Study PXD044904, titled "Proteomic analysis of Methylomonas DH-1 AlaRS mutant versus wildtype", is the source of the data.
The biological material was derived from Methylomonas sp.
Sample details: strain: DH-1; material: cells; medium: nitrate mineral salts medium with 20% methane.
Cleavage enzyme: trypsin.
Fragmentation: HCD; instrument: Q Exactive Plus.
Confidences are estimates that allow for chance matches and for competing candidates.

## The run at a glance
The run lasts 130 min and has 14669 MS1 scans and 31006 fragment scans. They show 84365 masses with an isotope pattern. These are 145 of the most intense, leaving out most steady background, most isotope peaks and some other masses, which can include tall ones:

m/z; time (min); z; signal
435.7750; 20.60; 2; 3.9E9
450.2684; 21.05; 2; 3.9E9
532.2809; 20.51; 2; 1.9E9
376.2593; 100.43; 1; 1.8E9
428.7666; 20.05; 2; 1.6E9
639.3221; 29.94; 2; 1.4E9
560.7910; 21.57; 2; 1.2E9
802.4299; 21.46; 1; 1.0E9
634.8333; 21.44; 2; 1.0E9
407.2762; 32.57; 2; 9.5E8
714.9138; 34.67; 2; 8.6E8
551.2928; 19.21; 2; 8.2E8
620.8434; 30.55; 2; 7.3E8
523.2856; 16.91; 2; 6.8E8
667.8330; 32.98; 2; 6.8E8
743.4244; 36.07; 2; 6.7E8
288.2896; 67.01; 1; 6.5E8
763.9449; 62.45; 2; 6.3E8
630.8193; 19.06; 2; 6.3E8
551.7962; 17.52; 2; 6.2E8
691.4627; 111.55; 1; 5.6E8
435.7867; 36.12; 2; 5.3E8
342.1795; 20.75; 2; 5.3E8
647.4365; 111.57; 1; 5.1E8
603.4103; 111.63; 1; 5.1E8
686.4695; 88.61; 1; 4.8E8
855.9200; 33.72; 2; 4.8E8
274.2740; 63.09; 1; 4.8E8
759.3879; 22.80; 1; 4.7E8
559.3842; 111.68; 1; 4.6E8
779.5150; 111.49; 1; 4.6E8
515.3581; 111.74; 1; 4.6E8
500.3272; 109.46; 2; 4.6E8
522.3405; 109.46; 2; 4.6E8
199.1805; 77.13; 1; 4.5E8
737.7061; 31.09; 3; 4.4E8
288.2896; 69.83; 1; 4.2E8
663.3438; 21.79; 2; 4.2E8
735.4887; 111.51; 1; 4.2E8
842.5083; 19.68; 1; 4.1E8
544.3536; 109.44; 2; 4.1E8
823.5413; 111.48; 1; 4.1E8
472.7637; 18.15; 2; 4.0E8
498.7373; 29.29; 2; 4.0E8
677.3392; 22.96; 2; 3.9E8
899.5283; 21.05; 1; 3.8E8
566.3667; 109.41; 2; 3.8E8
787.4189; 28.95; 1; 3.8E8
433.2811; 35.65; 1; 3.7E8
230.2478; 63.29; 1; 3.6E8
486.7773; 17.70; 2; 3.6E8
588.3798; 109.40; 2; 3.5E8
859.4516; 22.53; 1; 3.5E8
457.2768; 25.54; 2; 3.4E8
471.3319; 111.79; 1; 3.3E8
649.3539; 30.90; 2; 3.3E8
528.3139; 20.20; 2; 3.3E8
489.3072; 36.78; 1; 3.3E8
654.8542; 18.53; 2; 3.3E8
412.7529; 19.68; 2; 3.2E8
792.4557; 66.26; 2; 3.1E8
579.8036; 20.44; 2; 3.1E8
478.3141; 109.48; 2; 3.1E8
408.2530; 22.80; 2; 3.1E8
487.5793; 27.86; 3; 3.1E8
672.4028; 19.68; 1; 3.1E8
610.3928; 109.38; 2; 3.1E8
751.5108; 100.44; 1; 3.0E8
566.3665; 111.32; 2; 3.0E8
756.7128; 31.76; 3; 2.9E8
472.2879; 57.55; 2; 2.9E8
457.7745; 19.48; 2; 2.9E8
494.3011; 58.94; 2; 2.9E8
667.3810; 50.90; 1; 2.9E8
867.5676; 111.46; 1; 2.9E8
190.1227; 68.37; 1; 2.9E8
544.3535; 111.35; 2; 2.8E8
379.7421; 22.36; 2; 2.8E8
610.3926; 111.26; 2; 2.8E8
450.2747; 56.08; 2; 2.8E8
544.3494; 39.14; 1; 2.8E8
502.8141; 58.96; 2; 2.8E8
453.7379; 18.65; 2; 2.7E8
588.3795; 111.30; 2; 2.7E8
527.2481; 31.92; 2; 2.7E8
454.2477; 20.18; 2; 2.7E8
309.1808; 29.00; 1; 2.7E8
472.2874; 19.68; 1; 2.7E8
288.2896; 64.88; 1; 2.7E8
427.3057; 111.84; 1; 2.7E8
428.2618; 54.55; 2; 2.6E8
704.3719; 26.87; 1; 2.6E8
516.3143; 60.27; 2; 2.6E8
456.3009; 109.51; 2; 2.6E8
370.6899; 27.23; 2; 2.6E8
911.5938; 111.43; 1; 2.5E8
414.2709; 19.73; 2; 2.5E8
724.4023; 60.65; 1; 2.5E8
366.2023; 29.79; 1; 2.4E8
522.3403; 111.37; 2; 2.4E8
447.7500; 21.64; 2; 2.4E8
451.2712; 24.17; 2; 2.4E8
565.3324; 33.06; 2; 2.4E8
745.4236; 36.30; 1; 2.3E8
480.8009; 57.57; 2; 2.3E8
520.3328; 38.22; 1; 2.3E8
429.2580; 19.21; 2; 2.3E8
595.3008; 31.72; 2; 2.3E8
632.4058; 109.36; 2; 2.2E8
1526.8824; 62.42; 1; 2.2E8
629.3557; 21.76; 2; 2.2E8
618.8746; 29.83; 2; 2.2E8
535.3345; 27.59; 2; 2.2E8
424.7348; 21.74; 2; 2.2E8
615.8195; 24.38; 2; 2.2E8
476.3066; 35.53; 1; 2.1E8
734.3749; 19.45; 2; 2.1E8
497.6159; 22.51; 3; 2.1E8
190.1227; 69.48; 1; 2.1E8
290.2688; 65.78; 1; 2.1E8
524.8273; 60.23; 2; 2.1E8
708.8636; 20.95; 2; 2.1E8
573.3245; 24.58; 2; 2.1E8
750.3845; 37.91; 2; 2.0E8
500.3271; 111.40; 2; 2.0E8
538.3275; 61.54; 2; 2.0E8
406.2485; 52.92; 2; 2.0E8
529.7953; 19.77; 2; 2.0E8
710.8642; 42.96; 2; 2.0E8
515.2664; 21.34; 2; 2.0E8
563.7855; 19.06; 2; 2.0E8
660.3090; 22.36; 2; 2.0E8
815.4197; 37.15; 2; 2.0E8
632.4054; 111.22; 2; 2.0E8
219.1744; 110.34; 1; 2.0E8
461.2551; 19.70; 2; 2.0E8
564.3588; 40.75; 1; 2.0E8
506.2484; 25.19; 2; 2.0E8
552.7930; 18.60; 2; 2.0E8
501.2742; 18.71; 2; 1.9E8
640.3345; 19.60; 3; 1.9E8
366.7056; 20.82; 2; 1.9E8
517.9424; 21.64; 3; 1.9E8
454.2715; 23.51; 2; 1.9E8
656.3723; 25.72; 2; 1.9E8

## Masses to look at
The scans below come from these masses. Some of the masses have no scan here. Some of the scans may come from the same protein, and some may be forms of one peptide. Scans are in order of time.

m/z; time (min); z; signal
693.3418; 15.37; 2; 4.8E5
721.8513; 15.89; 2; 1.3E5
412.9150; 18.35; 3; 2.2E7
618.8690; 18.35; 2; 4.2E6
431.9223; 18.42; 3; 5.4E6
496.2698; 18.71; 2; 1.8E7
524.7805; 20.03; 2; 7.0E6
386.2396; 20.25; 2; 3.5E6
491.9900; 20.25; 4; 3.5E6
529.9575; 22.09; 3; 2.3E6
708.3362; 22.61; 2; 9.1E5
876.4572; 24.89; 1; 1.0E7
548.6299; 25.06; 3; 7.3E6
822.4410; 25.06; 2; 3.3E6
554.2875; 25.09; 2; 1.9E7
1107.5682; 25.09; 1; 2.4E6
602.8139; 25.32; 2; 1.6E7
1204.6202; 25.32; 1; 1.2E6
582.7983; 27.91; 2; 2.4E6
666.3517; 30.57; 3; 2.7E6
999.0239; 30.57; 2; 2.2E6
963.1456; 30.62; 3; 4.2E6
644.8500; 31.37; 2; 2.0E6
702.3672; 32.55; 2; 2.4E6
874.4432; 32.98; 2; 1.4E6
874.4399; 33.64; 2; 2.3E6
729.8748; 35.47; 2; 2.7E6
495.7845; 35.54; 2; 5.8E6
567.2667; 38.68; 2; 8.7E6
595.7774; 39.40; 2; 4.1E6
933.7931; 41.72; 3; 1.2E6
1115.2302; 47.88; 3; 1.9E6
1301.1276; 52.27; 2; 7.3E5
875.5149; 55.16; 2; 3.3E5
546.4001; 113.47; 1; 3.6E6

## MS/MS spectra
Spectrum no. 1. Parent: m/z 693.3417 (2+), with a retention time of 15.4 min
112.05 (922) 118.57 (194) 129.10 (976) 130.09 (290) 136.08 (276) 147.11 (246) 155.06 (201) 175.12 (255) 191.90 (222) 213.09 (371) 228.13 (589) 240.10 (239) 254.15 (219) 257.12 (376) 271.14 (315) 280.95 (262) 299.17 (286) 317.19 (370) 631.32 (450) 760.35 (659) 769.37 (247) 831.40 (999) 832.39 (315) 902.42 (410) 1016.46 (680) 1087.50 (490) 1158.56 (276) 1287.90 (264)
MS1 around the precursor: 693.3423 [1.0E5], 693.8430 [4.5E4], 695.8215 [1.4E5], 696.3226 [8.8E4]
Assignment: GAVAANAAEAQDAAR
Chance of being right: 0.99
Next best: -
Source protein: Succinate--CoA ligase [ADP-forming] subunit beta (sucC, A0AA91DFI4, Methylomonas koyamae)
Explained peaks: 831.40: y8; 1016.46: y10; 760.35: y7; 228.13: b3; 1087.50: y11; 631.32: y6; 902.42: y9; 257.12: internal AAN; 317.19: y3; 299.17: b4; 1158.56: y12; 175.12: y1

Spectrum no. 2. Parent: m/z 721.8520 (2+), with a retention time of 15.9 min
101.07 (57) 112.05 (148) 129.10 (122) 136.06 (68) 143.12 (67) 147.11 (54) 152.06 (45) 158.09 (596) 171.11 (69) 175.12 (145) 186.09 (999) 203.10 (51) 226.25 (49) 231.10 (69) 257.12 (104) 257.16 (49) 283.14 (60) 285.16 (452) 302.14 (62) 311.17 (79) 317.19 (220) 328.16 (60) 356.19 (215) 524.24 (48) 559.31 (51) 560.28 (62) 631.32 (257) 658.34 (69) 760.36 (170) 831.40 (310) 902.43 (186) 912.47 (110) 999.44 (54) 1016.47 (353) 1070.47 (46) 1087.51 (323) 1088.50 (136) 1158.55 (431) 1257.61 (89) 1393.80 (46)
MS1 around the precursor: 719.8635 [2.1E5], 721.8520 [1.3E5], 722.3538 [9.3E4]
Against scan 1, this peptide measures about 57.02 Da heavier. The peaks in common include scan 1's y3, y6, y7, y8, y9, y10, y11 and y12. Moved by the same mass: scan 1's b3 to 285.16, b4 to 356.19.
Assignment: (cam)-GAVAANAAEAQDAAR
Chance of being right: 0.70
Next best: another sequence or form, 0.30
Source protein: Succinate--CoA ligase [ADP-forming] subunit beta (sucC, A0AA91DFI4, Methylomonas koyamae), if the peptide is right
Explained peaks: 186.09: b2; 158.09: a2; 285.16: b3; 1158.55: y12; 1016.47: y10; 1087.51: y11; 831.40: y8; 631.32: y6; 317.19: y3; 356.19: b4; 902.43: y9; 760.36: y7; 175.12: y1; 257.12: internal AAN; 1257.61: y13; 171.11: internal AV; 143.12: internal AV-CO; 560.28: y5; 328.16: internal AANA; 101.07: immonium Q; 257.16: a3; 524.24: b6-NH3

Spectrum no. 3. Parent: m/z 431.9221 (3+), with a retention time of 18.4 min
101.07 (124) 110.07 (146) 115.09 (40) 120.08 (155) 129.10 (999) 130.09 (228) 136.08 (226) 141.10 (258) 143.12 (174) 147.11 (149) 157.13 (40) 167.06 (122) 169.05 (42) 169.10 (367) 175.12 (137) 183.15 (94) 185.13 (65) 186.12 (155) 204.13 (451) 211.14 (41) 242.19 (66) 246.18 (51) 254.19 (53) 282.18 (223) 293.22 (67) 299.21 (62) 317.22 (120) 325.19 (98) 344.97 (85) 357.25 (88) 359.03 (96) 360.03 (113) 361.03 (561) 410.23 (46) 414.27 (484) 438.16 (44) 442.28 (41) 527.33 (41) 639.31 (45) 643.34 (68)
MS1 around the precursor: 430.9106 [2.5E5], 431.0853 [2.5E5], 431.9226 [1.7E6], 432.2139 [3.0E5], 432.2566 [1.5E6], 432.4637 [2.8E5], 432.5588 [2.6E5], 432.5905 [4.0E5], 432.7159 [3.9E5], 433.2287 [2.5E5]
Assignment: no peptide assigned

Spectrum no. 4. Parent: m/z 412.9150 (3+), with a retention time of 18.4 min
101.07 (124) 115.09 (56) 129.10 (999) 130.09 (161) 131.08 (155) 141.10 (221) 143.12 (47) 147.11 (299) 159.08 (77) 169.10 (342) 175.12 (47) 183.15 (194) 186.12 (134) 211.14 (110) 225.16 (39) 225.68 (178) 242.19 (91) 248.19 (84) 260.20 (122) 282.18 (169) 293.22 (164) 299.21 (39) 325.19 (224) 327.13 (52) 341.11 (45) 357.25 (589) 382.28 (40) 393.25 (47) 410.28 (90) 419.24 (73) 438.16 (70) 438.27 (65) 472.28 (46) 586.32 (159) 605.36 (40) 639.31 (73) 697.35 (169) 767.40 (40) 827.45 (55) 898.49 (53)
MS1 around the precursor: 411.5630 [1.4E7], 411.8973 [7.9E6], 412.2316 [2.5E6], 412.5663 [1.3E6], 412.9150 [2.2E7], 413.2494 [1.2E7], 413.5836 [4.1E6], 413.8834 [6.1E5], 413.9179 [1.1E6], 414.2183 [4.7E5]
Assignment: LKPALQNDPLK
Chance of being right: 0.99
Next best: -
Source protein: a variant or close relative of CRISPR-associated protein Csy3 (A1507_15425, A0A177N915, Methylomonas koyamae)
Explained peaks: 129.10: y1-H2O; 357.25: y3; 147.11: y1; 282.18: internal PAL; 697.35: y6-NH3; 130.09: y1-NH3; 586.32: y5; 101.07: immonium Q; 260.20: y2; 242.19: b2; 639.31: internal PALQND; 827.45: y7; 898.49: y8; 327.13: internal NDP; 393.25: b4-NH3; 472.28: y4; 225.16: b2-NH3

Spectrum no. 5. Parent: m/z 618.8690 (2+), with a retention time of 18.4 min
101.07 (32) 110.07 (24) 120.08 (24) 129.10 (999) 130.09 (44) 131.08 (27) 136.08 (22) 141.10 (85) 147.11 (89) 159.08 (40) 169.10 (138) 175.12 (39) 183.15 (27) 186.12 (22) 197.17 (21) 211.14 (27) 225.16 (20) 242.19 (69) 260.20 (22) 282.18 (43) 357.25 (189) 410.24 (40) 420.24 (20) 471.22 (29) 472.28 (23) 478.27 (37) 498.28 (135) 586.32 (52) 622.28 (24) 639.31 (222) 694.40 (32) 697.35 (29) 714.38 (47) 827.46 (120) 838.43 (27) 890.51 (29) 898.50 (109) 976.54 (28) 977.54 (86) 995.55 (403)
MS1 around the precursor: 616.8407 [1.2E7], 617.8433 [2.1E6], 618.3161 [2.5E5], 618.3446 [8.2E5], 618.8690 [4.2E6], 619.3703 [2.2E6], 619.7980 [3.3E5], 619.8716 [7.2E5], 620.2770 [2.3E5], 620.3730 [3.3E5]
The same neutral mass as scan 4, in a different charge state and at about the same time. The peaks in common include that scan's b2, y1, y2, y3, y4, y5, y7 and y8.
Assignment: LKPALQNDPLK
Chance of being right: 0.99
Next best: -
Source protein: a variant or close relative of CRISPR-associated protein Csy3 (A1507_15425, A0A177N915, Methylomonas koyamae)
Explained peaks: 129.10: y1-H2O; 995.55: y9; 639.31: internal PALQND; 357.25: y3; 169.10: internal PA; 498.28: y9^2; 827.46: y7; 898.50: y8; 147.11: y1; 977.54: b9; 141.10: internal PA-CO; 242.19: b2; 586.32: y5; 714.38: y6; 130.09: y1-NH3; 282.18: internal PAL; 410.24: internal PALQ; 101.07: immonium Q; 471.22: internal LQND; 697.35: y6-NH3; 183.15: internal PL-CO; 211.14: internal PL; 472.28: y4; 260.20: y2; 225.16: b2-NH3

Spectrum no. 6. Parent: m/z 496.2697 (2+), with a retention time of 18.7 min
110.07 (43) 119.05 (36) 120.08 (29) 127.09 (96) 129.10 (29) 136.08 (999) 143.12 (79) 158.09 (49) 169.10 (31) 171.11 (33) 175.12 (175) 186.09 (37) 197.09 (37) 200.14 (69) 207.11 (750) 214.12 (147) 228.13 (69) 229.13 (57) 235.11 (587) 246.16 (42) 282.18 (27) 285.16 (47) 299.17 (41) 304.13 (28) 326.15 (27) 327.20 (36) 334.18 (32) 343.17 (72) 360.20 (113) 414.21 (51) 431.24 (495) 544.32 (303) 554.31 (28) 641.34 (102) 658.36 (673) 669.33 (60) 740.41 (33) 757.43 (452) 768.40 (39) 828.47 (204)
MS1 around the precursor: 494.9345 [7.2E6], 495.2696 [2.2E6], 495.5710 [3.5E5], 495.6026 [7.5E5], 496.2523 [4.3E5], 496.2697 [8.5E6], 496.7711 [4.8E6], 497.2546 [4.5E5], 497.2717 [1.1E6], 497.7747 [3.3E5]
Assignment: YAVNIANAR
Chance of being right: 0.99
Next best: -
Source protein: CRISPR-associated protein Csy3 (A1507_15425, A0A177N915, Methylomonas koyamae)
Explained peaks: 136.08: immonium Y; 207.11: a2; 658.36: y6; 235.11: b2; 431.24: y4; 757.43: y7; 544.32: y5; 828.47: y8; 175.12: y1; 214.12: internal VN; 360.20: y3; 641.34: y6-NH3; 143.12: internal AV-CO; 343.17: y3-NH3; 200.14: internal NI-CO; 228.13: internal NI; 229.13: y2-NH3; 414.21: y4-NH3; 158.09: y1-NH3; 285.16: internal AVN; 246.16: y2; 299.17: internal NIA; 186.09: internal AN; 327.20: internal VNI; 171.11: internal AV; 334.18: b3

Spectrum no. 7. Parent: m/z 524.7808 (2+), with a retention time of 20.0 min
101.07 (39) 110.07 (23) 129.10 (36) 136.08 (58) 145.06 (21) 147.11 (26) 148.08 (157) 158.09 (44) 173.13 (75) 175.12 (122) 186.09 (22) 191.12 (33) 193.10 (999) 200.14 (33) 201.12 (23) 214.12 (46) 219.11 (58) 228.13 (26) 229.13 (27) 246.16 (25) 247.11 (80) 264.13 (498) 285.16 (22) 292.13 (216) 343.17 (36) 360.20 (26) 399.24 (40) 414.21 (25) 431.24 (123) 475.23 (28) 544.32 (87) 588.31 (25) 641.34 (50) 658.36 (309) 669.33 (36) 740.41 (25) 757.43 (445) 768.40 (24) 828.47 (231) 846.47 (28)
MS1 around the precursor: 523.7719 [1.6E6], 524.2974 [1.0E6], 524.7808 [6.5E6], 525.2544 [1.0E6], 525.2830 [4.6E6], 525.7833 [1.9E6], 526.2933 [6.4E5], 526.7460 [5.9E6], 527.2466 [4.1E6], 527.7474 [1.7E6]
Compared with scan 6, the neutral mass is about 57.02 Da heavier. Shared peaks include scan 6's y1, y2, y3, y4, y5, y6, y7 and y8. Moved by the same mass: that scan's b2 to 292.13.
Assignment: (cam)-YAVNIANAR
Chance of being right: 0.85
Next best: another sequence or form, 0.15
Source protein: CRISPR-associated protein Csy3 (A1507_15425, A0A177N915, Methylomonas koyamae)
Explained peaks: 193.10: a1; 264.13: a2; 757.43: y7; 658.36: y6; 828.47: y8; 292.13: b2; 431.24: y4; 175.12: y1; 544.32: y5; 136.08: immonium Y; 641.34: y6-NH3; 214.12: internal VN; 158.09: y1-NH3; 343.17: y3-NH3; 200.14: internal NI-CO; 229.13: y2-NH3; 228.13: internal NI; 360.20: y3; 740.41: y7-NH3; 414.21: y4-NH3; 246.16: y2; 285.16: internal AVN; 186.09: internal AN

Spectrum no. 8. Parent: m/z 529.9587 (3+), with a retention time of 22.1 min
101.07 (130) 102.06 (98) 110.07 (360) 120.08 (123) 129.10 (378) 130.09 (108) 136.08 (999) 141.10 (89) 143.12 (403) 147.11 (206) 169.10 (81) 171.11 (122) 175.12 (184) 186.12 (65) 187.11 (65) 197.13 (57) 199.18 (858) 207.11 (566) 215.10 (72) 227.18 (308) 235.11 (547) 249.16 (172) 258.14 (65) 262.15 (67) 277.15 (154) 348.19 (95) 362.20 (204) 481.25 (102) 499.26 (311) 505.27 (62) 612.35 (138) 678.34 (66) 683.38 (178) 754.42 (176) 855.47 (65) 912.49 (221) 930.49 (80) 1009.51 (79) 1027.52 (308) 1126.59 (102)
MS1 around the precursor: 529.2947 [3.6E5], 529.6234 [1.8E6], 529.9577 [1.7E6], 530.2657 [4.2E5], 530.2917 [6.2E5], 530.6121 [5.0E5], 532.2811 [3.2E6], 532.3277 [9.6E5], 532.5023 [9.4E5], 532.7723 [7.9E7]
Assignment: ILYAVDGTAALHSQK picked at isotope +1
Chance of being right: 0.99
Next best: -
Source protein: CRISPR-associated protein Csy3 (A1507_15425, A0A177N915, Methylomonas koyamae)
Explained peaks: 136.08: immonium Y; 199.18: a2; 207.11: internal YA-CO; 235.11: internal YA; 143.12: internal AV-CO; 129.10: y1-H2O; 110.07: immonium H; 499.26: y4; 1027.52: y10; 227.18: b2; 912.49: y9; 147.11: y1; 362.20: y3; 683.38: y6; 754.42: y7; 249.16: internal LY-CO; 277.15: internal LY; 612.35: y5; 101.07: immonium Q; 171.11: internal AV; 130.09: y1-NH3; 481.25: y4-H2O; 1126.59: y11; 348.19: internal LYA; 1009.51: y10-H2O; 215.10: internal VD; 258.14: y2-NH3; 187.11: internal VD-CO; 855.47: y8

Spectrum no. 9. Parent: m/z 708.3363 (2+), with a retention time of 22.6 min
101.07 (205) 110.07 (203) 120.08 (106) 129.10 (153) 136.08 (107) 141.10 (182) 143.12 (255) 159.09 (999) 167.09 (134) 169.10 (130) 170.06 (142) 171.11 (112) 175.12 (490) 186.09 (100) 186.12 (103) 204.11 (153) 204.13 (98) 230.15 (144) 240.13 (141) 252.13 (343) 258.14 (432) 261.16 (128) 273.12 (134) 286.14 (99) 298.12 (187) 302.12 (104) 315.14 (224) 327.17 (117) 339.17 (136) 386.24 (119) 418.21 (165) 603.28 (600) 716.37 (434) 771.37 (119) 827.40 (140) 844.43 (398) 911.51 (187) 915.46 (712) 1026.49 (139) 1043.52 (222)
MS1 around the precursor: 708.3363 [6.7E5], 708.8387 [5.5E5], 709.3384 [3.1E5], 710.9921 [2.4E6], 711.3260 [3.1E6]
Assignment: ADWQAQLGQGADR
Chance of being right: 0.99
Next best: -
Source protein: Chemotaxis protein (A1356_13905, A0A291IIL5, Methylomonas koyamae)
Explained peaks: 159.09: immonium W; 915.46: y9; 603.28: y6; 175.12: y1; 716.37: y7; 844.43: y8; 143.12: internal LG-CO; 315.14: internal WQ; 1043.52: y10; 101.07: immonium Q; 418.21: y4; 827.40: y8-NH3; 1026.49: y10-NH3; 273.12: y2-NH3; 171.11: internal LG; 302.12: internal DW; 186.09: internal GQ

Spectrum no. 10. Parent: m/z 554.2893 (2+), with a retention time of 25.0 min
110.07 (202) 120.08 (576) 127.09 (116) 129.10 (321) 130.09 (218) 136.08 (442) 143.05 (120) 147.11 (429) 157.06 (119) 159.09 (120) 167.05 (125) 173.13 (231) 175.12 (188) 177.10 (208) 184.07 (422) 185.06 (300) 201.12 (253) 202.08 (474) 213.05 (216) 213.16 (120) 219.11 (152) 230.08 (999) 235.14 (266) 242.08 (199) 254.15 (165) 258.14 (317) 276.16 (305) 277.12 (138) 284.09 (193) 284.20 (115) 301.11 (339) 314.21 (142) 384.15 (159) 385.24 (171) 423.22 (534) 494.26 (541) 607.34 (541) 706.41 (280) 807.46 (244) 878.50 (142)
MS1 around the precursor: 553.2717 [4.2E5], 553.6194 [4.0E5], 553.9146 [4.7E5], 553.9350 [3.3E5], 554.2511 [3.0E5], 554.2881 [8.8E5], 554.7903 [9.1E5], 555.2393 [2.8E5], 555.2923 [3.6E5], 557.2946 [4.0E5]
Assignment: NDATVLAFEK
Chance of being right: 0.99
Next best: -
Source protein: CRISPR-associated protein Csy3 (A1507_15425, A0A177N915, Methylomonas koyamae)
Explained peaks: 230.08: b2; 120.08: immonium F; 607.34: y5; 494.26: y4; 423.22: y3; 202.08: a2; 147.11: y1; 301.11: b3; 129.10: y1-H2O; 258.14: y2-H2O; 276.16: y2; 706.41: y6; 201.12: internal TV; 807.46: y7; 173.13: internal TV-CO; 130.09: y1-NH3; 213.05: b2-NH3; 284.09: b3-NH3; 385.24: internal ATVL; 384.15: b4-H2O; 219.11: internal AF; 878.50: y8; 314.21: internal TVL; 277.12: internal FE; 213.16: internal VL; 284.20: internal VLA

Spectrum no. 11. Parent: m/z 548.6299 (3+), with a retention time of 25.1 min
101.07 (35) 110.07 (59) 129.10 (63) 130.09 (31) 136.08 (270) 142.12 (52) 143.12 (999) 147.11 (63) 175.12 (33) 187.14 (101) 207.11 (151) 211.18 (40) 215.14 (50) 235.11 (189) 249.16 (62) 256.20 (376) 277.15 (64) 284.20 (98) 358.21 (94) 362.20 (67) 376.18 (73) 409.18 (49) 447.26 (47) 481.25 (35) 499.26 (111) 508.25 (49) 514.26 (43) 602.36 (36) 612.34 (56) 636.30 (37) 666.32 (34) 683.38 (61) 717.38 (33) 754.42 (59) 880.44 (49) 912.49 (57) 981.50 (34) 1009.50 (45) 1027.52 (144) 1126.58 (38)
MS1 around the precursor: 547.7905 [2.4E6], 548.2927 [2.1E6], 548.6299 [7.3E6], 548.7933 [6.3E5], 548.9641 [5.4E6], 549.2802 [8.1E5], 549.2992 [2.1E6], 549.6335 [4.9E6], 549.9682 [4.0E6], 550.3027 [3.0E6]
Assignment: (cam)-ILYAVDGTAALHSQK
Chance of being right: 0.70
Next best: another sequence or form, 0.30
Source protein: CRISPR-associated protein Csy3 (A1507_15425, A0A177N915, Methylomonas koyamae), if the peptide is right
Explained peaks: 143.12: a1; 256.20: a2; 136.08: immonium Y; 235.11: internal YA; 207.11: internal YA-CO; 1027.52: y10; 499.26: y4; 284.20: b2; 362.20: y3; 277.15: internal LY; 147.11: y1; 129.10: y1-H2O; 249.16: internal LY-CO; 683.38: y6; 754.42: y7; 110.07: immonium H; 912.49: y9; 612.34: y5; 447.26: b3; 514.26: y10^2; 1126.58: y11; 101.07: immonium Q; 481.25: y4-H2O; 130.09: y1-NH3

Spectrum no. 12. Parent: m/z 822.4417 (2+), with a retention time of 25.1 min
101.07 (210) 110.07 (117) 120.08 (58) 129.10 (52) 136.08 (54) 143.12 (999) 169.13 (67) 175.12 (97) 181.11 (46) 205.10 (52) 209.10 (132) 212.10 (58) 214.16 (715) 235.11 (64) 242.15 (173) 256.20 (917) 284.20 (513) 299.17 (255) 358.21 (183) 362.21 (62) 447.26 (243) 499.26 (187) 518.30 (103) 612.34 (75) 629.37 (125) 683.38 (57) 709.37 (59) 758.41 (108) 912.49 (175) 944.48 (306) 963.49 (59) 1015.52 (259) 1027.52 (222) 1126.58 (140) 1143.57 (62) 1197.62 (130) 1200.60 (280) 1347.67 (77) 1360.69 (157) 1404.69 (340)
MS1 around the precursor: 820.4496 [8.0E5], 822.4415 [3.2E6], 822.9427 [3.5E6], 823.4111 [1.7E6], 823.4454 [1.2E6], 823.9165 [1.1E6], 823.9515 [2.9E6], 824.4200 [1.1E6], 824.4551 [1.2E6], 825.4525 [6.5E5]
Assignment: (cam)-ILYAVDGTAALHSQK
Chance of being right: 0.65
Next best: another sequence or form, 0.35
Source protein: CRISPR-associated protein Csy3 (A1507_15425, A0A177N915, Methylomonas koyamae), if the peptide is right
Explained peaks: 143.12: a1; 256.20: a2; 284.20: b2; 447.26: b3; 1027.52: y10; 101.07: immonium Q; 499.26: y4; 912.49: y9; 1360.69: y13; 1126.58: y11; 1197.62: y12; 110.07: immonium H; 518.30: b4; 612.34: y5; 235.11: internal YA; 362.21: y3; 683.38: y6; 136.08: immonium Y; 129.10: y1-H2O

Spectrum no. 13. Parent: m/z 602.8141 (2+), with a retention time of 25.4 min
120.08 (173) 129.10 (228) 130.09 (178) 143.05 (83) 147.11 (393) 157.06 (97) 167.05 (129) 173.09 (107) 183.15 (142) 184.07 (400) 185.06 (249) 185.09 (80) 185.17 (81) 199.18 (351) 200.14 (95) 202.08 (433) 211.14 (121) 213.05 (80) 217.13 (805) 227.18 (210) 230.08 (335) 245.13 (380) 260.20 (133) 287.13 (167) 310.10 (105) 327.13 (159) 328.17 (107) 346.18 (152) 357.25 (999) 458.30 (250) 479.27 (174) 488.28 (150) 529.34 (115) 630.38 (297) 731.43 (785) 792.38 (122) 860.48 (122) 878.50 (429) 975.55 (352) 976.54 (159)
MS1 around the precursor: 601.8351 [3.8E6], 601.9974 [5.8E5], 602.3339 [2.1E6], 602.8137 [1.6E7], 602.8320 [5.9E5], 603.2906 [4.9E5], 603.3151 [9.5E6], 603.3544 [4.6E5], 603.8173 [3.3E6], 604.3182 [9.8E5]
Assignment: NDPFTTATPLK
Chance of being right: 0.99
Next best: -
Source protein: CRISPR-associated protein Csy3 (A1507_15425, A0A177N915, Methylomonas koyamae)
Explained peaks: 357.25: y3; 217.13: internal PF-CO; 731.43: y7; 202.08: a2; 878.50: y8; 147.11: y1; 245.13: internal PF; 975.55: y9; 230.08: b2; 630.38: y6; 458.30: y4; 129.10: y1-H2O; 130.09: y1-NH3; 479.27: y9-H2O^2; 120.08: immonium F; 327.13: b3; 346.18: internal PFT; 488.28: y9^2; 183.15: internal PL-CO; 260.20: y2; 860.48: y8-H2O; 211.14: internal PL; 529.34: y5; 173.09: internal TA; 328.17: internal PFT-H2O; 310.10: b3-NH3; 213.05: b2-NH3

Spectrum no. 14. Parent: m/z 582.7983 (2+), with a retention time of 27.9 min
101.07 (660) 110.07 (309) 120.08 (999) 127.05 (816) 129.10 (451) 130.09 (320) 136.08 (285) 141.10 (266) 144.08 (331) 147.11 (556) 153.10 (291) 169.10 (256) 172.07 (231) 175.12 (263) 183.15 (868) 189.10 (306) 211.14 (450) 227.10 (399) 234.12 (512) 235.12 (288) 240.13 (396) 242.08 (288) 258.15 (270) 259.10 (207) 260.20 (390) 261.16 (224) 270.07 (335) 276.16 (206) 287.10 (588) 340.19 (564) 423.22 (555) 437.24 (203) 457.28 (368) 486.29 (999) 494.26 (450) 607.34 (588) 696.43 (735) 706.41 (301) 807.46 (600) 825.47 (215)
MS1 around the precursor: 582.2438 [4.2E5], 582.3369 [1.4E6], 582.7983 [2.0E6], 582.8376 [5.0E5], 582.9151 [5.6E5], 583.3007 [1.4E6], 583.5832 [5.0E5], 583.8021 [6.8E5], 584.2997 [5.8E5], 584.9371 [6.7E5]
Relative to scan 10, this peptide measures about 57.02 Da heavier. Shared peaks include that scan's y1, y2, y3, y4, y5, y6 and y7. Moved by the same mass: that scan's b2 to 287.10.
Assignment: (cam)-NDATVLAFEK
Chance of being right: 0.80
Next best: another sequence or form, 0.20
Source protein: CRISPR-associated protein Csy3 (A1507_15425, A0A177N915, Methylomonas koyamae), if the peptide is right
Explained peaks: 120.08: immonium F; 807.46: y7; 287.10: b2; 607.34: y5; 147.11: y1; 423.22: y3; 129.10: y1-H2O; 494.26: y4; 270.07: b2-NH3; 144.08: a1; 130.09: y1-NH3; 706.41: y6; 258.15: y2-H2O; 172.07: b1; 259.10: a2; 276.16: y2

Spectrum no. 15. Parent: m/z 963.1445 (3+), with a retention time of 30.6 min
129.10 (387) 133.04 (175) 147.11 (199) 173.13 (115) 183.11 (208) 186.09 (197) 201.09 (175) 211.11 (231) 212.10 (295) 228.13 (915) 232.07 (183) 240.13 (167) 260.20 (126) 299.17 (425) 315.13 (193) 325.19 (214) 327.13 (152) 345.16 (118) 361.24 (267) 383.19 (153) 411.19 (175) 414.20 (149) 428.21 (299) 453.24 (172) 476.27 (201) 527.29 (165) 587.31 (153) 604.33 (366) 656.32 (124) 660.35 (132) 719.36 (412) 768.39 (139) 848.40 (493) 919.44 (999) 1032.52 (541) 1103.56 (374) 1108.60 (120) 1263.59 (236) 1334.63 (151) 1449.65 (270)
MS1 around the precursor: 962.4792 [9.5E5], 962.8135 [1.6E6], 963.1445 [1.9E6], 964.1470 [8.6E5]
Assignment: LNAEVEKPNLQTVDAC(cam)ALAEDQDTLK picked at isotope +2
Chance of being right: 0.95
Next best: -
Source protein: CRISPR-associated protein Csy3 (A1507_15425, A0A177N915, Methylomonas koyamae)
Explained peaks: 919.44: y8; 228.13: b2; 1032.52: y9; 848.40: y7; 299.17: b3; 719.36: y6; 129.10: y1-H2O; 1103.56: y10; 604.33: y5; 428.21: b4; 212.10: internal PN; 1449.65: y13; 361.24: y3; 1263.59: y11; 211.11: b2-NH3; 325.19: internal PNL; 476.27: y4; 147.11: y1; 186.09: internal NA; 315.13: internal NAE; 232.07: internal AC(cam); 201.09: internal AE; 411.19: b4-NH3; 133.04: immonium C(cam); 527.29: b5; 587.31: y5-NH3; 1334.63: y12; 414.20: internal NAEV; 660.35: b12-H2O^2; 260.20: y2; 656.32: b6; 1108.60: b10; 345.16: internal C(cam)AL

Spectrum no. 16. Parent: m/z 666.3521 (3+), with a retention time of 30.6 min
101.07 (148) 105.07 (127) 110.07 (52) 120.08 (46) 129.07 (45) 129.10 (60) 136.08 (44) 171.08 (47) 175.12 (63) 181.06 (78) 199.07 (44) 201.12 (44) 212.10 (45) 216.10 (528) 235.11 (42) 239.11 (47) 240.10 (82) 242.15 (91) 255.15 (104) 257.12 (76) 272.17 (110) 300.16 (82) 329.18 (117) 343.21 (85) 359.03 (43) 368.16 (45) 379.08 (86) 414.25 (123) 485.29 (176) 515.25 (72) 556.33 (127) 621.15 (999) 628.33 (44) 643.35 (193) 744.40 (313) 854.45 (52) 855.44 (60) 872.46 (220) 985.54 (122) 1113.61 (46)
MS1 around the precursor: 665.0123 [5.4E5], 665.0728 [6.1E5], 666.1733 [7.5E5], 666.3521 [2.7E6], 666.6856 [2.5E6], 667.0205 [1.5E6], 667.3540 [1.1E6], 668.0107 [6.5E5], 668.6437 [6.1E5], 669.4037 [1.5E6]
Assignment: SQIADLQQQLQTSAAAAPR
Chance of being right: 0.99
Next best: -
Source protein: DUF2076 domain-containing protein (A1507_07700, A0A177NN30, Methylomonas koyamae)
Explained peaks: 216.10: b2; 744.40: y8; 872.46: y9; 643.35: y7; 485.29: y5; 101.07: immonium Q; 556.33: y6; 414.25: y4; 985.54: y10; 329.18: b3; 272.17: y2; 255.15: y2-NH3; 242.15: internal QI; 343.21: y3; 300.16: internal IAD; 257.12: internal QQ; 515.25: b5; 175.12: y1; 855.44: y9-NH3; 854.45: y9-H2O; 1113.61: y11; 628.33: b6; 199.07: b2-NH3

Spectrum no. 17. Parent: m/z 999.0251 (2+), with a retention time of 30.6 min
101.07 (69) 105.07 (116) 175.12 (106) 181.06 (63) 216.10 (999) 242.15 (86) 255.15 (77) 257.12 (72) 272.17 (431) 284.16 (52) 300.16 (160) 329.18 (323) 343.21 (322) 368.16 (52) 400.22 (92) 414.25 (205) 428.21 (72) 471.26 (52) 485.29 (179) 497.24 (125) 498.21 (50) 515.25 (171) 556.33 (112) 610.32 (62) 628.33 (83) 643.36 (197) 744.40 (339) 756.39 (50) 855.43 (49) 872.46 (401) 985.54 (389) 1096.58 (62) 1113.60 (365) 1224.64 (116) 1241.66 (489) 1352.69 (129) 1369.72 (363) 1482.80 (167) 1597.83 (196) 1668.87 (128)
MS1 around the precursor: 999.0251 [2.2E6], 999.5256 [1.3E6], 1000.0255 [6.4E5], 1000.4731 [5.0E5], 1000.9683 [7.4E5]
The same neutral mass as scan 16, in a different charge state and at about the same time. Recurring here: that scan's y4, y5, y6, y7, y8, y9, y10 and y11.
Assignment: SQIADLQQQLQTSAAAAPR
Chance of being right: 0.99
Next best: -
Source protein: DUF2076 domain-containing protein (A1507_07700, A0A177NN30, Methylomonas koyamae)
Explained peaks: 216.10: b2; 1241.66: y12; 272.17: y2; 872.46: y9; 985.54: y10; 1113.60: y11; 1369.72: y13; 744.40: y8; 329.18: b3; 343.21: y3; 414.25: y4; 643.36: y7; 1597.83: y15; 485.29: y5; 515.25: b5; 1482.80: y14; 300.16: internal IAD; 1352.69: y13-NH3; 1668.87: y16; 497.24: b5-H2O; 1224.64: y12-NH3; 556.33: y6; 175.12: y1; 400.22: b4; 242.15: internal QI; 628.33: b6; 255.15: y2-NH3; 428.21: internal QIAD; 257.12: internal QQ; 101.07: immonium Q; 1096.58: y11-NH3; 610.32: b6-H2O; 471.26: internal QLQT; 756.39: b7; 855.43: y9-NH3

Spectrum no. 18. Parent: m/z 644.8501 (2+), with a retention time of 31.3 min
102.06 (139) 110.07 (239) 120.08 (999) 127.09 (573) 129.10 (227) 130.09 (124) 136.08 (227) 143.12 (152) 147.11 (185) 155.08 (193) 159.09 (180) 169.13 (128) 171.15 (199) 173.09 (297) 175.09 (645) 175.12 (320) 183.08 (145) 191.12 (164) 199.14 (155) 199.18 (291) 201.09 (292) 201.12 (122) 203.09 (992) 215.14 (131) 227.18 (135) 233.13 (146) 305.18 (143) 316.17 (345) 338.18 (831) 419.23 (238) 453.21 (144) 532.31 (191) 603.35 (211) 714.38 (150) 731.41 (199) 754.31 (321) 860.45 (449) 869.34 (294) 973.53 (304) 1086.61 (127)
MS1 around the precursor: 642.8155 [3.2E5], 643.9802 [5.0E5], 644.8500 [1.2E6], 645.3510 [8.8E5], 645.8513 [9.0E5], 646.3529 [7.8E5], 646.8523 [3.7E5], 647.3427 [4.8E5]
Assignment: AMLLEQALNSAK
Chance of being right: 0.99
Next best: -
Source protein: DUF2076 domain-containing protein (A1507_07700, A0A177NN30, Methylomonas koyamae)
Explained peaks: 203.09: b2; 175.09: a2; 860.45: y8; 316.17: b3; 973.53: y9; 419.23: y4; 129.10: y1-H2O; 603.35: y6; 731.41: y7; 532.31: y5; 147.11: y1; 714.38: y7-NH3; 305.18: y3; 102.06: immonium E; 1086.61: y10; 130.09: y1-NH3; 201.12: y2-NH3

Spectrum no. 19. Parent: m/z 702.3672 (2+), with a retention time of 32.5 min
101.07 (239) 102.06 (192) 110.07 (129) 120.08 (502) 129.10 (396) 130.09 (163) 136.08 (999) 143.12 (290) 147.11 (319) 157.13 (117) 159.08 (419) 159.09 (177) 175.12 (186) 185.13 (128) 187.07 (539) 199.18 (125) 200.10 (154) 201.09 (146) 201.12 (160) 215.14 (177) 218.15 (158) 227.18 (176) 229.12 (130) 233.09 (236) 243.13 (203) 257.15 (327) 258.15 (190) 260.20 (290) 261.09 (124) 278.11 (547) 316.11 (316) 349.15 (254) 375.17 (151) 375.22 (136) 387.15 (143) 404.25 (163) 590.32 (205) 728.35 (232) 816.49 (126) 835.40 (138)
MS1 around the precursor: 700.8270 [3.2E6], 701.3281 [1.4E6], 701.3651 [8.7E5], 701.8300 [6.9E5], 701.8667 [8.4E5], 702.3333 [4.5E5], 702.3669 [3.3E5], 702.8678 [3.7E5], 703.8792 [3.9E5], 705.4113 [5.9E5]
Assignment: DAEAAQLIADSVAK picked at isotope +2
Chance of being right: 0.99
Next best: -
Source protein: DUF2076 domain-containing protein (A1507_07700, A0A177NN30, Methylomonas koyamae)
Explained peaks: 187.07: b2; 159.08: a2; 129.10: y1-H2O; 147.11: y1; 316.11: b3; 101.07: immonium Q; 590.32: y6; 102.06: immonium E; 258.15: internal SVA; 404.25: y4; 130.09: y1-NH3; 201.12: y2-NH3; 218.15: y2; 387.15: b4; 816.49: y8

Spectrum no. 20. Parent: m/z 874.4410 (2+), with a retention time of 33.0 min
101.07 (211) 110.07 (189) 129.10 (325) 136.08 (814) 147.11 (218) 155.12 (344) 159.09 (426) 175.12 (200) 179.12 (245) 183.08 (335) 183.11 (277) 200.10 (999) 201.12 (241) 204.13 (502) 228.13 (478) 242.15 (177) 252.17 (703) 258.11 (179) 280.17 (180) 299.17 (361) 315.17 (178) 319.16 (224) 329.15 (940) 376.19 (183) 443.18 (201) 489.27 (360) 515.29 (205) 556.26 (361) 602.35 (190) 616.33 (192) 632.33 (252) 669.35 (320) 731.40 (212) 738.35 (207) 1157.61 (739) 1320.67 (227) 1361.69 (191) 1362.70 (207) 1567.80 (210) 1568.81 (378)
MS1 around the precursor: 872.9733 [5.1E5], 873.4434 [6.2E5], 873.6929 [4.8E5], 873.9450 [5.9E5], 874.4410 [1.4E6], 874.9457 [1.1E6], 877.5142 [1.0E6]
Assignment: AQEVYPSEELILGN(deam)GK
Chance of being right: 0.98
Next best: -
Source protein: CRISPR-associated protein Csy3 (A1507_15425, A0A177N915, Methylomonas koyamae)
Explained peaks: 200.10: b2; 329.15: b3; 136.08: immonium Y; 1157.61: y11; 204.13: y2; 556.26: internal PSEEL; 489.27: y5; 183.08: b2-NH3; 129.10: y1-H2O; 669.35: internal PSEELI; 1320.67: y12; 319.16: y3; 147.11: y1; 101.07: immonium Q; 443.18: internal PSEE; 602.35: y6; 376.19: y4; 258.11: internal QE

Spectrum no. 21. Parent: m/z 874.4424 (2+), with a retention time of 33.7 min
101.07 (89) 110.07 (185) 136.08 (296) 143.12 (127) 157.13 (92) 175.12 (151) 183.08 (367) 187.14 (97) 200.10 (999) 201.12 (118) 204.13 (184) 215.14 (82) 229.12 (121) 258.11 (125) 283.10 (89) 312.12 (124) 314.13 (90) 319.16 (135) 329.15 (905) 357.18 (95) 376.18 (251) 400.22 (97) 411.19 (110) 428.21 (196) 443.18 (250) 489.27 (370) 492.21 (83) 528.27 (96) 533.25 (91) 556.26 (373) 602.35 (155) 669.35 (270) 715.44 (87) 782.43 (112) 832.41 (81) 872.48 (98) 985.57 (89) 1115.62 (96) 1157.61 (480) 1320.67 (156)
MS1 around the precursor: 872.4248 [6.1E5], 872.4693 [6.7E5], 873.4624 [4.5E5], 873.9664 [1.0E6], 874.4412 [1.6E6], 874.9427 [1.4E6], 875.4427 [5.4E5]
Same precursor as scan 20. Shared peaks include scan 20's b3, y2, y3, y4, y5, y6, y11 and y12.
Assignment: AQEVYPSEELILGN(deam)GK
Chance of being right: 0.99
Next best: -
Source protein: CRISPR-associated protein Csy3 (A1507_15425, A0A177N915, Methylomonas koyamae)
Explained peaks: 200.10: b2; 329.15: b3; 1157.61: y11; 556.26: internal PSEEL; 489.27: y5; 183.08: b2-NH3; 136.08: immonium Y; 669.35: internal PSEELI; 376.18: y4; 443.18: internal PSEE; 428.21: b4; 204.13: y2; 1320.67: y12; 602.35: y6; 319.16: y3; 258.11: internal QE; 312.12: b3-NH3; 229.12: internal EV; 201.12: internal EV-CO; 411.19: b4-NH3; 400.22: a4; 357.18: internal QEV; 314.13: internal PSE; 101.07: immonium Q; 715.44: y7

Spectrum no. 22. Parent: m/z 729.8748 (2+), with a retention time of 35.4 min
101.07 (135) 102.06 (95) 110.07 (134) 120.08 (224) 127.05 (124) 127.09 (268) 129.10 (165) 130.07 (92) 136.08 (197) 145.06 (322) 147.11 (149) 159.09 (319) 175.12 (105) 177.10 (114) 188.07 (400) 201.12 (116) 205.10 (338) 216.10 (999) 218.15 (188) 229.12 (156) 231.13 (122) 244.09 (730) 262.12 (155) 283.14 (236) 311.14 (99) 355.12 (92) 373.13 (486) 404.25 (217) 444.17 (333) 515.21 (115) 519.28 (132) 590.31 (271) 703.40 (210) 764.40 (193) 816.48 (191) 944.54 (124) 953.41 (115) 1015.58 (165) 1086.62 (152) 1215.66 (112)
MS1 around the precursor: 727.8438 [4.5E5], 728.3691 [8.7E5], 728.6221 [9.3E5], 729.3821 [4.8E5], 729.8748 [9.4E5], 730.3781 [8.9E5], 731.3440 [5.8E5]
Assignment: (cam)-DAEAAQLIADSVAK
Chance of being right: 0.65
Next best: D(cam)AEAAQLIADSVAK, 0.05; another sequence or form, 0.30
The fragments leave the site open.
Source protein: DUF2076 domain-containing protein (A1507_07700, A0A177NN30, Methylomonas koyamae), if the peptide is right
Explained peaks for the first candidate: 216.10: a2; 244.09: b2; 373.13: b3; 444.17: b4; 145.06: a1; 590.31: y6; 404.25: y4; 703.40: y7; 816.48: y8; 218.15: y2; 129.10: y1-H2O; 1015.58: y10; 1086.62: y11; 147.11: y1; 101.07: immonium Q; 519.28: y5; 944.54: y9; 201.12: y2-NH3; 515.21: b5; 1215.66: y12; 102.06: immonium E; 355.12: b3-H2O

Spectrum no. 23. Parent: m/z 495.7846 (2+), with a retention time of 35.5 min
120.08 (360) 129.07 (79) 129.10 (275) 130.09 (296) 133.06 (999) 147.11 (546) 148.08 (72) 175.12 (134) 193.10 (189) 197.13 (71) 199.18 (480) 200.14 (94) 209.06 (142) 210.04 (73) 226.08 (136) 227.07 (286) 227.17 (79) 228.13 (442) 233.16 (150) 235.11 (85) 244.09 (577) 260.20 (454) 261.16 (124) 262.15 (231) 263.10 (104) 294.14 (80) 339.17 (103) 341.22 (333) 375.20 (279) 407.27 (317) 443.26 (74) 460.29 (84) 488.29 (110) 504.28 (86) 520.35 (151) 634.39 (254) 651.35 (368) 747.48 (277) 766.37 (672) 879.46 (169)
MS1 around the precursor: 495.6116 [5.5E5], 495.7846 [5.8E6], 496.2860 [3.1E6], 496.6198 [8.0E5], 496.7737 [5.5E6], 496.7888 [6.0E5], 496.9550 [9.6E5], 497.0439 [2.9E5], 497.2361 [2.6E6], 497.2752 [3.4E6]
Assignment: DQLNLFLK
Chance of being right: 0.99
Next best: -
Source protein: DUF2076 domain-containing protein (A1507_07700, A0A177NN30, Methylomonas koyamae)
Explained peaks: 244.09: b2; 147.11: y1; 260.20: y2; 120.08: immonium F; 341.22: internal LNL; 407.27: y3; 130.09: y1-NH3; 227.07: b2-NH3; 375.20: internal NLF; 747.48: y6; 129.10: y1-H2O; 634.39: y5; 520.35: y4; 226.08: b2-H2O; 488.29: internal LNLF; 339.17: b3-H2O

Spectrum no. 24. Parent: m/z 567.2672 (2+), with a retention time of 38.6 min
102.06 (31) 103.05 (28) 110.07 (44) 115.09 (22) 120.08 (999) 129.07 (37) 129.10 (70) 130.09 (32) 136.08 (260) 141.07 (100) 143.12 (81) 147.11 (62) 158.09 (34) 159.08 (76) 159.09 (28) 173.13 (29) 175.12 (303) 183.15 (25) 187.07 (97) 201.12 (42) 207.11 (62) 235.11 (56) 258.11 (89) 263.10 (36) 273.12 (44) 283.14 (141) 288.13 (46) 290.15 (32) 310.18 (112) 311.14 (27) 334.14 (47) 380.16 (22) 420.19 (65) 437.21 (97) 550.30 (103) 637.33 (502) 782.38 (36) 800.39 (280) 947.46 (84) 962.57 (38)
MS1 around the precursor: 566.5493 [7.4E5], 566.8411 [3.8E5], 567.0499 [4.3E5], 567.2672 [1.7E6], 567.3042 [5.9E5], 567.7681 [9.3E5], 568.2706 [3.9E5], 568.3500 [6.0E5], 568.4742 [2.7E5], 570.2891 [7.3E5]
Assignment: ADFYSLFDR
Chance of being right: 0.99
Next best: -
Source protein: CRISPR-associated protein Csy3 (A1507_15425, A0A177N915, Methylomonas koyamae)
Explained peaks: 120.08: immonium F; 637.33: y5; 175.12: y1; 800.39: y6; 136.08: immonium Y; 283.14: internal FY-CO; 550.30: y4; 437.21: y3; 187.07: b2; 947.46: y7; 159.08: a2; 420.19: y3-NH3; 235.11: internal DF-CO; 334.14: b3; 273.12: y2-NH3; 201.12: internal SL; 263.10: internal DF; 782.38: y6-H2O; 158.09: y1-NH3; 290.15: y2; 173.13: internal SL-CO; 311.14: internal FY

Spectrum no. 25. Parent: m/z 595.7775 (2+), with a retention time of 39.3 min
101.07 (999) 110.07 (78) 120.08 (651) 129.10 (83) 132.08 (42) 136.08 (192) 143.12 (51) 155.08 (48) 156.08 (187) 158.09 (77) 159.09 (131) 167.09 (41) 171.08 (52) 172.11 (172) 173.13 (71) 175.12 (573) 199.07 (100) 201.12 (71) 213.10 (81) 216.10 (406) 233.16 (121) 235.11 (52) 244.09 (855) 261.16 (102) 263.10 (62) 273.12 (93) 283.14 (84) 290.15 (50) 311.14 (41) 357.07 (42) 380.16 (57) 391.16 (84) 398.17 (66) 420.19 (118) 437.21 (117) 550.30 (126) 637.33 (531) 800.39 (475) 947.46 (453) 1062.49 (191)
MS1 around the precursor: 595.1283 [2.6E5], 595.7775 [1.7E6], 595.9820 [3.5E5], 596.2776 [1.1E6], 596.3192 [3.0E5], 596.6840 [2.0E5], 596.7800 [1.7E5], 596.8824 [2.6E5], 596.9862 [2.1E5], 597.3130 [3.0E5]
Relative to scan 24, this peptide measures about 57.02 Da heavier. Recurring here: scan 24's y1, y2, y3, y4, y5, y6 and y7. Moved by the same mass: that scan's b2 to 244.09, b3 to 391.16.
Assignment: (cam)-ADFYSLFDR
Chance of being right: 0.85
Next best: another sequence or form, 0.15
Source protein: CRISPR-associated protein Csy3 (A1507_15425, A0A177N915, Methylomonas koyamae)
Explained peaks: 101.07: a1; 244.09: b2; 120.08: immonium F; 175.12: y1; 637.33: y5; 800.39: y6; 947.46: y7; 216.10: a2; 136.08: immonium Y; 1062.49: y8; 550.30: y4; 233.16: internal LF-CO; 420.19: y3-NH3; 437.21: y3; 261.16: internal LF; 273.12: y2-NH3; 283.14: internal FY-CO; 391.16: b3; 158.09: y1-NH3; 173.13: internal SL-CO; 201.12: internal SL; 398.17: internal FYS; 263.10: internal DF; 380.16: internal FYS-H2O; 235.11: internal DF-CO; 290.15: y2; 311.14: internal FY

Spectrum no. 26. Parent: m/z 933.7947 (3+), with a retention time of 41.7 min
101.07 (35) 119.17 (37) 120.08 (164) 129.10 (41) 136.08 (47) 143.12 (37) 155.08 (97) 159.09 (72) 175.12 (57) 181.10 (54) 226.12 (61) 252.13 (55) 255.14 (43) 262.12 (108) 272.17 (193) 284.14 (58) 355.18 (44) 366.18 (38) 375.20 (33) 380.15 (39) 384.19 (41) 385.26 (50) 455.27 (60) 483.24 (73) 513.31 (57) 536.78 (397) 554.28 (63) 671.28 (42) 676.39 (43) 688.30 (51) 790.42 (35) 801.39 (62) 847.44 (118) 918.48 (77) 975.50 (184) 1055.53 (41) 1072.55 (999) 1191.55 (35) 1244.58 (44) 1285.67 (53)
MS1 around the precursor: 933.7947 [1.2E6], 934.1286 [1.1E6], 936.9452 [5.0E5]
Assignment: GGFLSNDPWAQAPTAGGVPGAGNYQIPR picked at isotope +1
Chance of being right: 0.99
Next best: -
Source protein: DUF2076 domain-containing protein (A1507_07700, A0A177NN30, Methylomonas koyamae)
Explained peaks: 1072.55: y10; 536.78: y10^2; 272.17: y2; 975.50: y9; 120.08: immonium F; 847.44: y7; 262.12: b3; 155.08: internal PG; 918.48: y8; 159.09: immonium W; 226.12: internal PGA; 284.14: internal PW; 513.31: y4; 175.12: y1; 1285.67: y13; 385.26: y3; 136.08: immonium Y; 1244.58: b12; 355.18: internal PWA; 255.14: y2-NH3; 1055.53: y10-NH3; 384.19: internal PTAGG; 101.07: immonium Q; 790.42: y6; 375.20: b4

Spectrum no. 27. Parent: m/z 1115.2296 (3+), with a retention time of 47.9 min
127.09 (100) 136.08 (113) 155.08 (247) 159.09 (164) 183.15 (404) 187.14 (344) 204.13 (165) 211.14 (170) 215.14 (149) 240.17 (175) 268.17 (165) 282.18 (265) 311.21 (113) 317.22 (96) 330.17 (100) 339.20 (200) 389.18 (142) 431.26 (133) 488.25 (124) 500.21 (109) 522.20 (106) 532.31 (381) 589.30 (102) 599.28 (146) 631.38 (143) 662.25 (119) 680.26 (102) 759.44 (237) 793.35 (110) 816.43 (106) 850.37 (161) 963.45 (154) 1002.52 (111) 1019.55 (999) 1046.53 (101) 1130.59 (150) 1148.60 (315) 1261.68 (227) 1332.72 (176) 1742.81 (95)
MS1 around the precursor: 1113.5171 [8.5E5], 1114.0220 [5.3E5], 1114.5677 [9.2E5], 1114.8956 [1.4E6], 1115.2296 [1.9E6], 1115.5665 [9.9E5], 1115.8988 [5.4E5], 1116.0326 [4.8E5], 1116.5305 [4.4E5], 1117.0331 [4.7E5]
Assignment: TIDTWYPSHDDGAIGIGPIAIEPYGAVTNLGK picked at isotope +2
Chance of being right: 0.90
Next best: -
Source protein: CRISPR-associated protein Csy3 (A1507_15425, A0A177N915, Methylomonas koyamae)
Explained peaks: 1019.55: y10; 183.15: internal PI-CO; 532.31: y5; 187.14: a2; 1148.60: y11; 282.18: internal PIA; 155.08: internal GP; 759.44: y8; 1261.68: y12; 339.20: internal GPIA; 1332.72: y13; 211.14: internal PI; 204.13: y2; 268.17: internal IGP; 159.09: immonium W; 1130.59: y11-H2O; 215.14: b2; 599.28: b5-H2O; 631.38: y6; 389.18: internal PYGA; 431.26: y4; 488.25: internal PYGAV; 136.08: immonium Y; 1002.52: y10-NH3; 589.30: internal PYGAVT; 330.17: b3; 127.09: internal GP-CO; 317.22: y3; 1742.81: b16

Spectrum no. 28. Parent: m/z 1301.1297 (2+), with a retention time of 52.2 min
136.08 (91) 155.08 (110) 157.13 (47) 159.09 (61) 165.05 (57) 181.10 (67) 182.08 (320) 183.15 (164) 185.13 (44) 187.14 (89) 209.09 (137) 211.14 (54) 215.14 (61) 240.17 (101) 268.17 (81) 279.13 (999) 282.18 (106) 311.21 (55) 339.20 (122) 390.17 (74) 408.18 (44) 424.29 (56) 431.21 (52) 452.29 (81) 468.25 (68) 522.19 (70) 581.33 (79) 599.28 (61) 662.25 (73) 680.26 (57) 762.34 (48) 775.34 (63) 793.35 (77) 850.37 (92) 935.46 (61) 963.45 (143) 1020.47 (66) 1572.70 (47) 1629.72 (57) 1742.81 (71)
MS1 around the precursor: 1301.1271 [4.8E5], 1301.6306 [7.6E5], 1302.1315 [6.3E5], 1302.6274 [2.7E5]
Assignment: TIDTWYPSHDDGAIGIGPIAIEPY
Chance of being right: 0.90
Next best: -
Source protein: CRISPR-associated protein Csy3 (A1507_15425, A0A177N915, Methylomonas koyamae)
Explained peaks: 279.13: y2; 182.08: y1; 183.15: internal PI-CO; 339.20: internal GPIA; 155.08: internal GP; 282.18: internal PIA; 136.08: immonium Y; 187.14: a2; 268.17: internal IGP; 390.17: y3-H2O; 1742.81: b16; 215.14: b2; 599.28: b5-H2O; 159.09: immonium W; 1629.72: b15; 211.14: internal PI; 431.21: b4; 762.34: b6-H2O; 157.13: internal AI-CO; 1572.70: b14; 408.18: y3; 185.13: internal AI

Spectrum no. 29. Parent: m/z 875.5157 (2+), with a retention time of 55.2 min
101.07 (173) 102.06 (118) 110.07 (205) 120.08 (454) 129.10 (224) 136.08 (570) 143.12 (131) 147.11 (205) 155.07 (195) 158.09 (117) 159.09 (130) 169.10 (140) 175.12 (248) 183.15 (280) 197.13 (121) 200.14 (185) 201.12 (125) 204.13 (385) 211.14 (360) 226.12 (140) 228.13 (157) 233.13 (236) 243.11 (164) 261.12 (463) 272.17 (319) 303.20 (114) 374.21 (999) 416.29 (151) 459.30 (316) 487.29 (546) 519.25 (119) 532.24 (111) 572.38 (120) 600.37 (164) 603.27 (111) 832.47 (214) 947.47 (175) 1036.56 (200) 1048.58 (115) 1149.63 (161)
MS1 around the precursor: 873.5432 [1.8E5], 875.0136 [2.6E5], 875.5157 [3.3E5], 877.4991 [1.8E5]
Assignment: LPYLLISVEAYALVGK picked at isotope +1
Chance of being right: 0.99
Next best: -
Source protein: CRISPR-associated protein Csy3 (A1507_15425, A0A177N915, Methylomonas koyamae)
Explained peaks: 374.21: b3; 136.08: immonium Y; 487.29: b4; 261.12: internal PY; 204.13: y2; 211.14: b2; 459.30: a4; 183.15: a2; 233.13: internal PY-CO; 129.10: y1-H2O; 147.11: y1; 1036.56: y10; 600.37: b5; 416.29: y4; 201.12: internal IS; 572.38: a5; 102.06: immonium E; 303.20: y3

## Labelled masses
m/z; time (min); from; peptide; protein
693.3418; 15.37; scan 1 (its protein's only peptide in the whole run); GAVAANAAEAQDAAR; sucC (rests on one peptide)
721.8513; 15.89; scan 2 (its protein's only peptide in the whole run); (cam)-GAVAANAAEAQDAAR (uncertain); sucC, if the peptide is right (rests on one peptide)
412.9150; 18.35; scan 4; LKPALQNDPLK; a variant or close relative of CRISPR-associated protein Csy3 (A0A177N915)
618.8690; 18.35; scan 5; LKPALQNDPLK; a variant or close relative of CRISPR-associated protein Csy3 (A0A177N915)
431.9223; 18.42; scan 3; not assigned; -
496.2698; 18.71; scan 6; YAVNIANAR; CRISPR-associated protein Csy3 (A0A177N915)
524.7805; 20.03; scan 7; (cam)-YAVNIANAR; CRISPR-associated protein Csy3 (A0A177N915)
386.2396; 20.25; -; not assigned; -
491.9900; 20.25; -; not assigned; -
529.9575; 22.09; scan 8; ILYAVDGTAALHSQK picked at isotope +1; CRISPR-associated protein Csy3 (A0A177N915)
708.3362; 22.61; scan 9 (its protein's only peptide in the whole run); ADWQAQLGQGADR; Chemotaxis protein (A0A291IIL5) (rests on one peptide)
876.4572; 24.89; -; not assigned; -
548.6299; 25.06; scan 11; (cam)-ILYAVDGTAALHSQK (uncertain); CRISPR-associated protein Csy3 (A0A177N915), if the peptide is right
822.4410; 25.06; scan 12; (cam)-ILYAVDGTAALHSQK (uncertain); CRISPR-associated protein Csy3 (A0A177N915), if the peptide is right
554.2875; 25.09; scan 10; NDATVLAFEK; CRISPR-associated protein Csy3 (A0A177N915)
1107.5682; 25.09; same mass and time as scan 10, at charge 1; NDATVLAFEK; CRISPR-associated protein Csy3 (A0A177N915)
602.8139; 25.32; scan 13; NDPFTTATPLK; CRISPR-associated protein Csy3 (A0A177N915)
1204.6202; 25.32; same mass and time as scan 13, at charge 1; NDPFTTATPLK; CRISPR-associated protein Csy3 (A0A177N915)
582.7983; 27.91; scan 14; (cam)-NDATVLAFEK (uncertain); CRISPR-associated protein Csy3 (A0A177N915), if the peptide is right
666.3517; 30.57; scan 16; SQIADLQQQLQTSAAAAPR; DUF2076 domain-containing protein (A0A177NN30)
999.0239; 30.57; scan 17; SQIADLQQQLQTSAAAAPR; DUF2076 domain-containing protein (A0A177NN30)
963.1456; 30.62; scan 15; LNAEVEKPNLQTVDAC(cam)ALAEDQDTLK picked at isotope +2; CRISPR-associated protein Csy3 (A0A177N915)
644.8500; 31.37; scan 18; AMLLEQALNSAK; DUF2076 domain-containing protein (A0A177NN30)
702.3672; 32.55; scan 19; DAEAAQLIADSVAK picked at isotope +2; DUF2076 domain-containing protein (A0A177NN30)
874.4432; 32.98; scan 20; AQEVYPSEELILGN(deam)GK; CRISPR-associated protein Csy3 (A0A177N915)
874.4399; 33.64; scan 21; AQEVYPSEELILGN(deam)GK; CRISPR-associated protein Csy3 (A0A177N915)
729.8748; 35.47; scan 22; (cam)-DAEAAQLIADSVAK (uncertain); DUF2076 domain-containing protein (A0A177NN30), if the peptide is right
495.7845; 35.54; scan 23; DQLNLFLK; DUF2076 domain-containing protein (A0A177NN30)
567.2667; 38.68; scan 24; ADFYSLFDR; CRISPR-associated protein Csy3 (A0A177N915)
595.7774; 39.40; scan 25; (cam)-ADFYSLFDR; CRISPR-associated protein Csy3 (A0A177N915)
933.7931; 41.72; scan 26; GGFLSNDPWAQAPTAGGVPGAGNYQIPR picked at isotope +1; DUF2076 domain-containing protein (A0A177NN30)
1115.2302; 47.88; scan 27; TIDTWYPSHDDGAIGIGPIAIEPYGAVTNLGK picked at isotope +2; CRISPR-associated protein Csy3 (A0A177N915)
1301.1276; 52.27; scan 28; TIDTWYPSHDDGAIGIGPIAIEPY; CRISPR-associated protein Csy3 (A0A177N915)
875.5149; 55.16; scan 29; LPYLLISVEAYALVGK picked at isotope +1; CRISPR-associated protein Csy3 (A0A177N915)
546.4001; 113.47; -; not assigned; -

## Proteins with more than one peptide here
- Scans 4, 5, 6, 7, 8, 10, 13, 15, 20, 21, 24, 25, 27, 28 and 29: 11 peptides of CRISPR-associated protein Csy3 (A1507_15425, A0A177N915, Methylomonas koyamae) or of its close relatives. Scans 11, 12 and 14 may belong here too.
- Scans 16, 17, 18, 19, 23 and 26: 5 peptides of DUF2076 domain-containing protein (A1507_07700, A0A177NN30, Methylomonas koyamae). These scans cover residues 38-45, 56-69 and 81-139 of its 247 residues. Scan 22 may belong here too.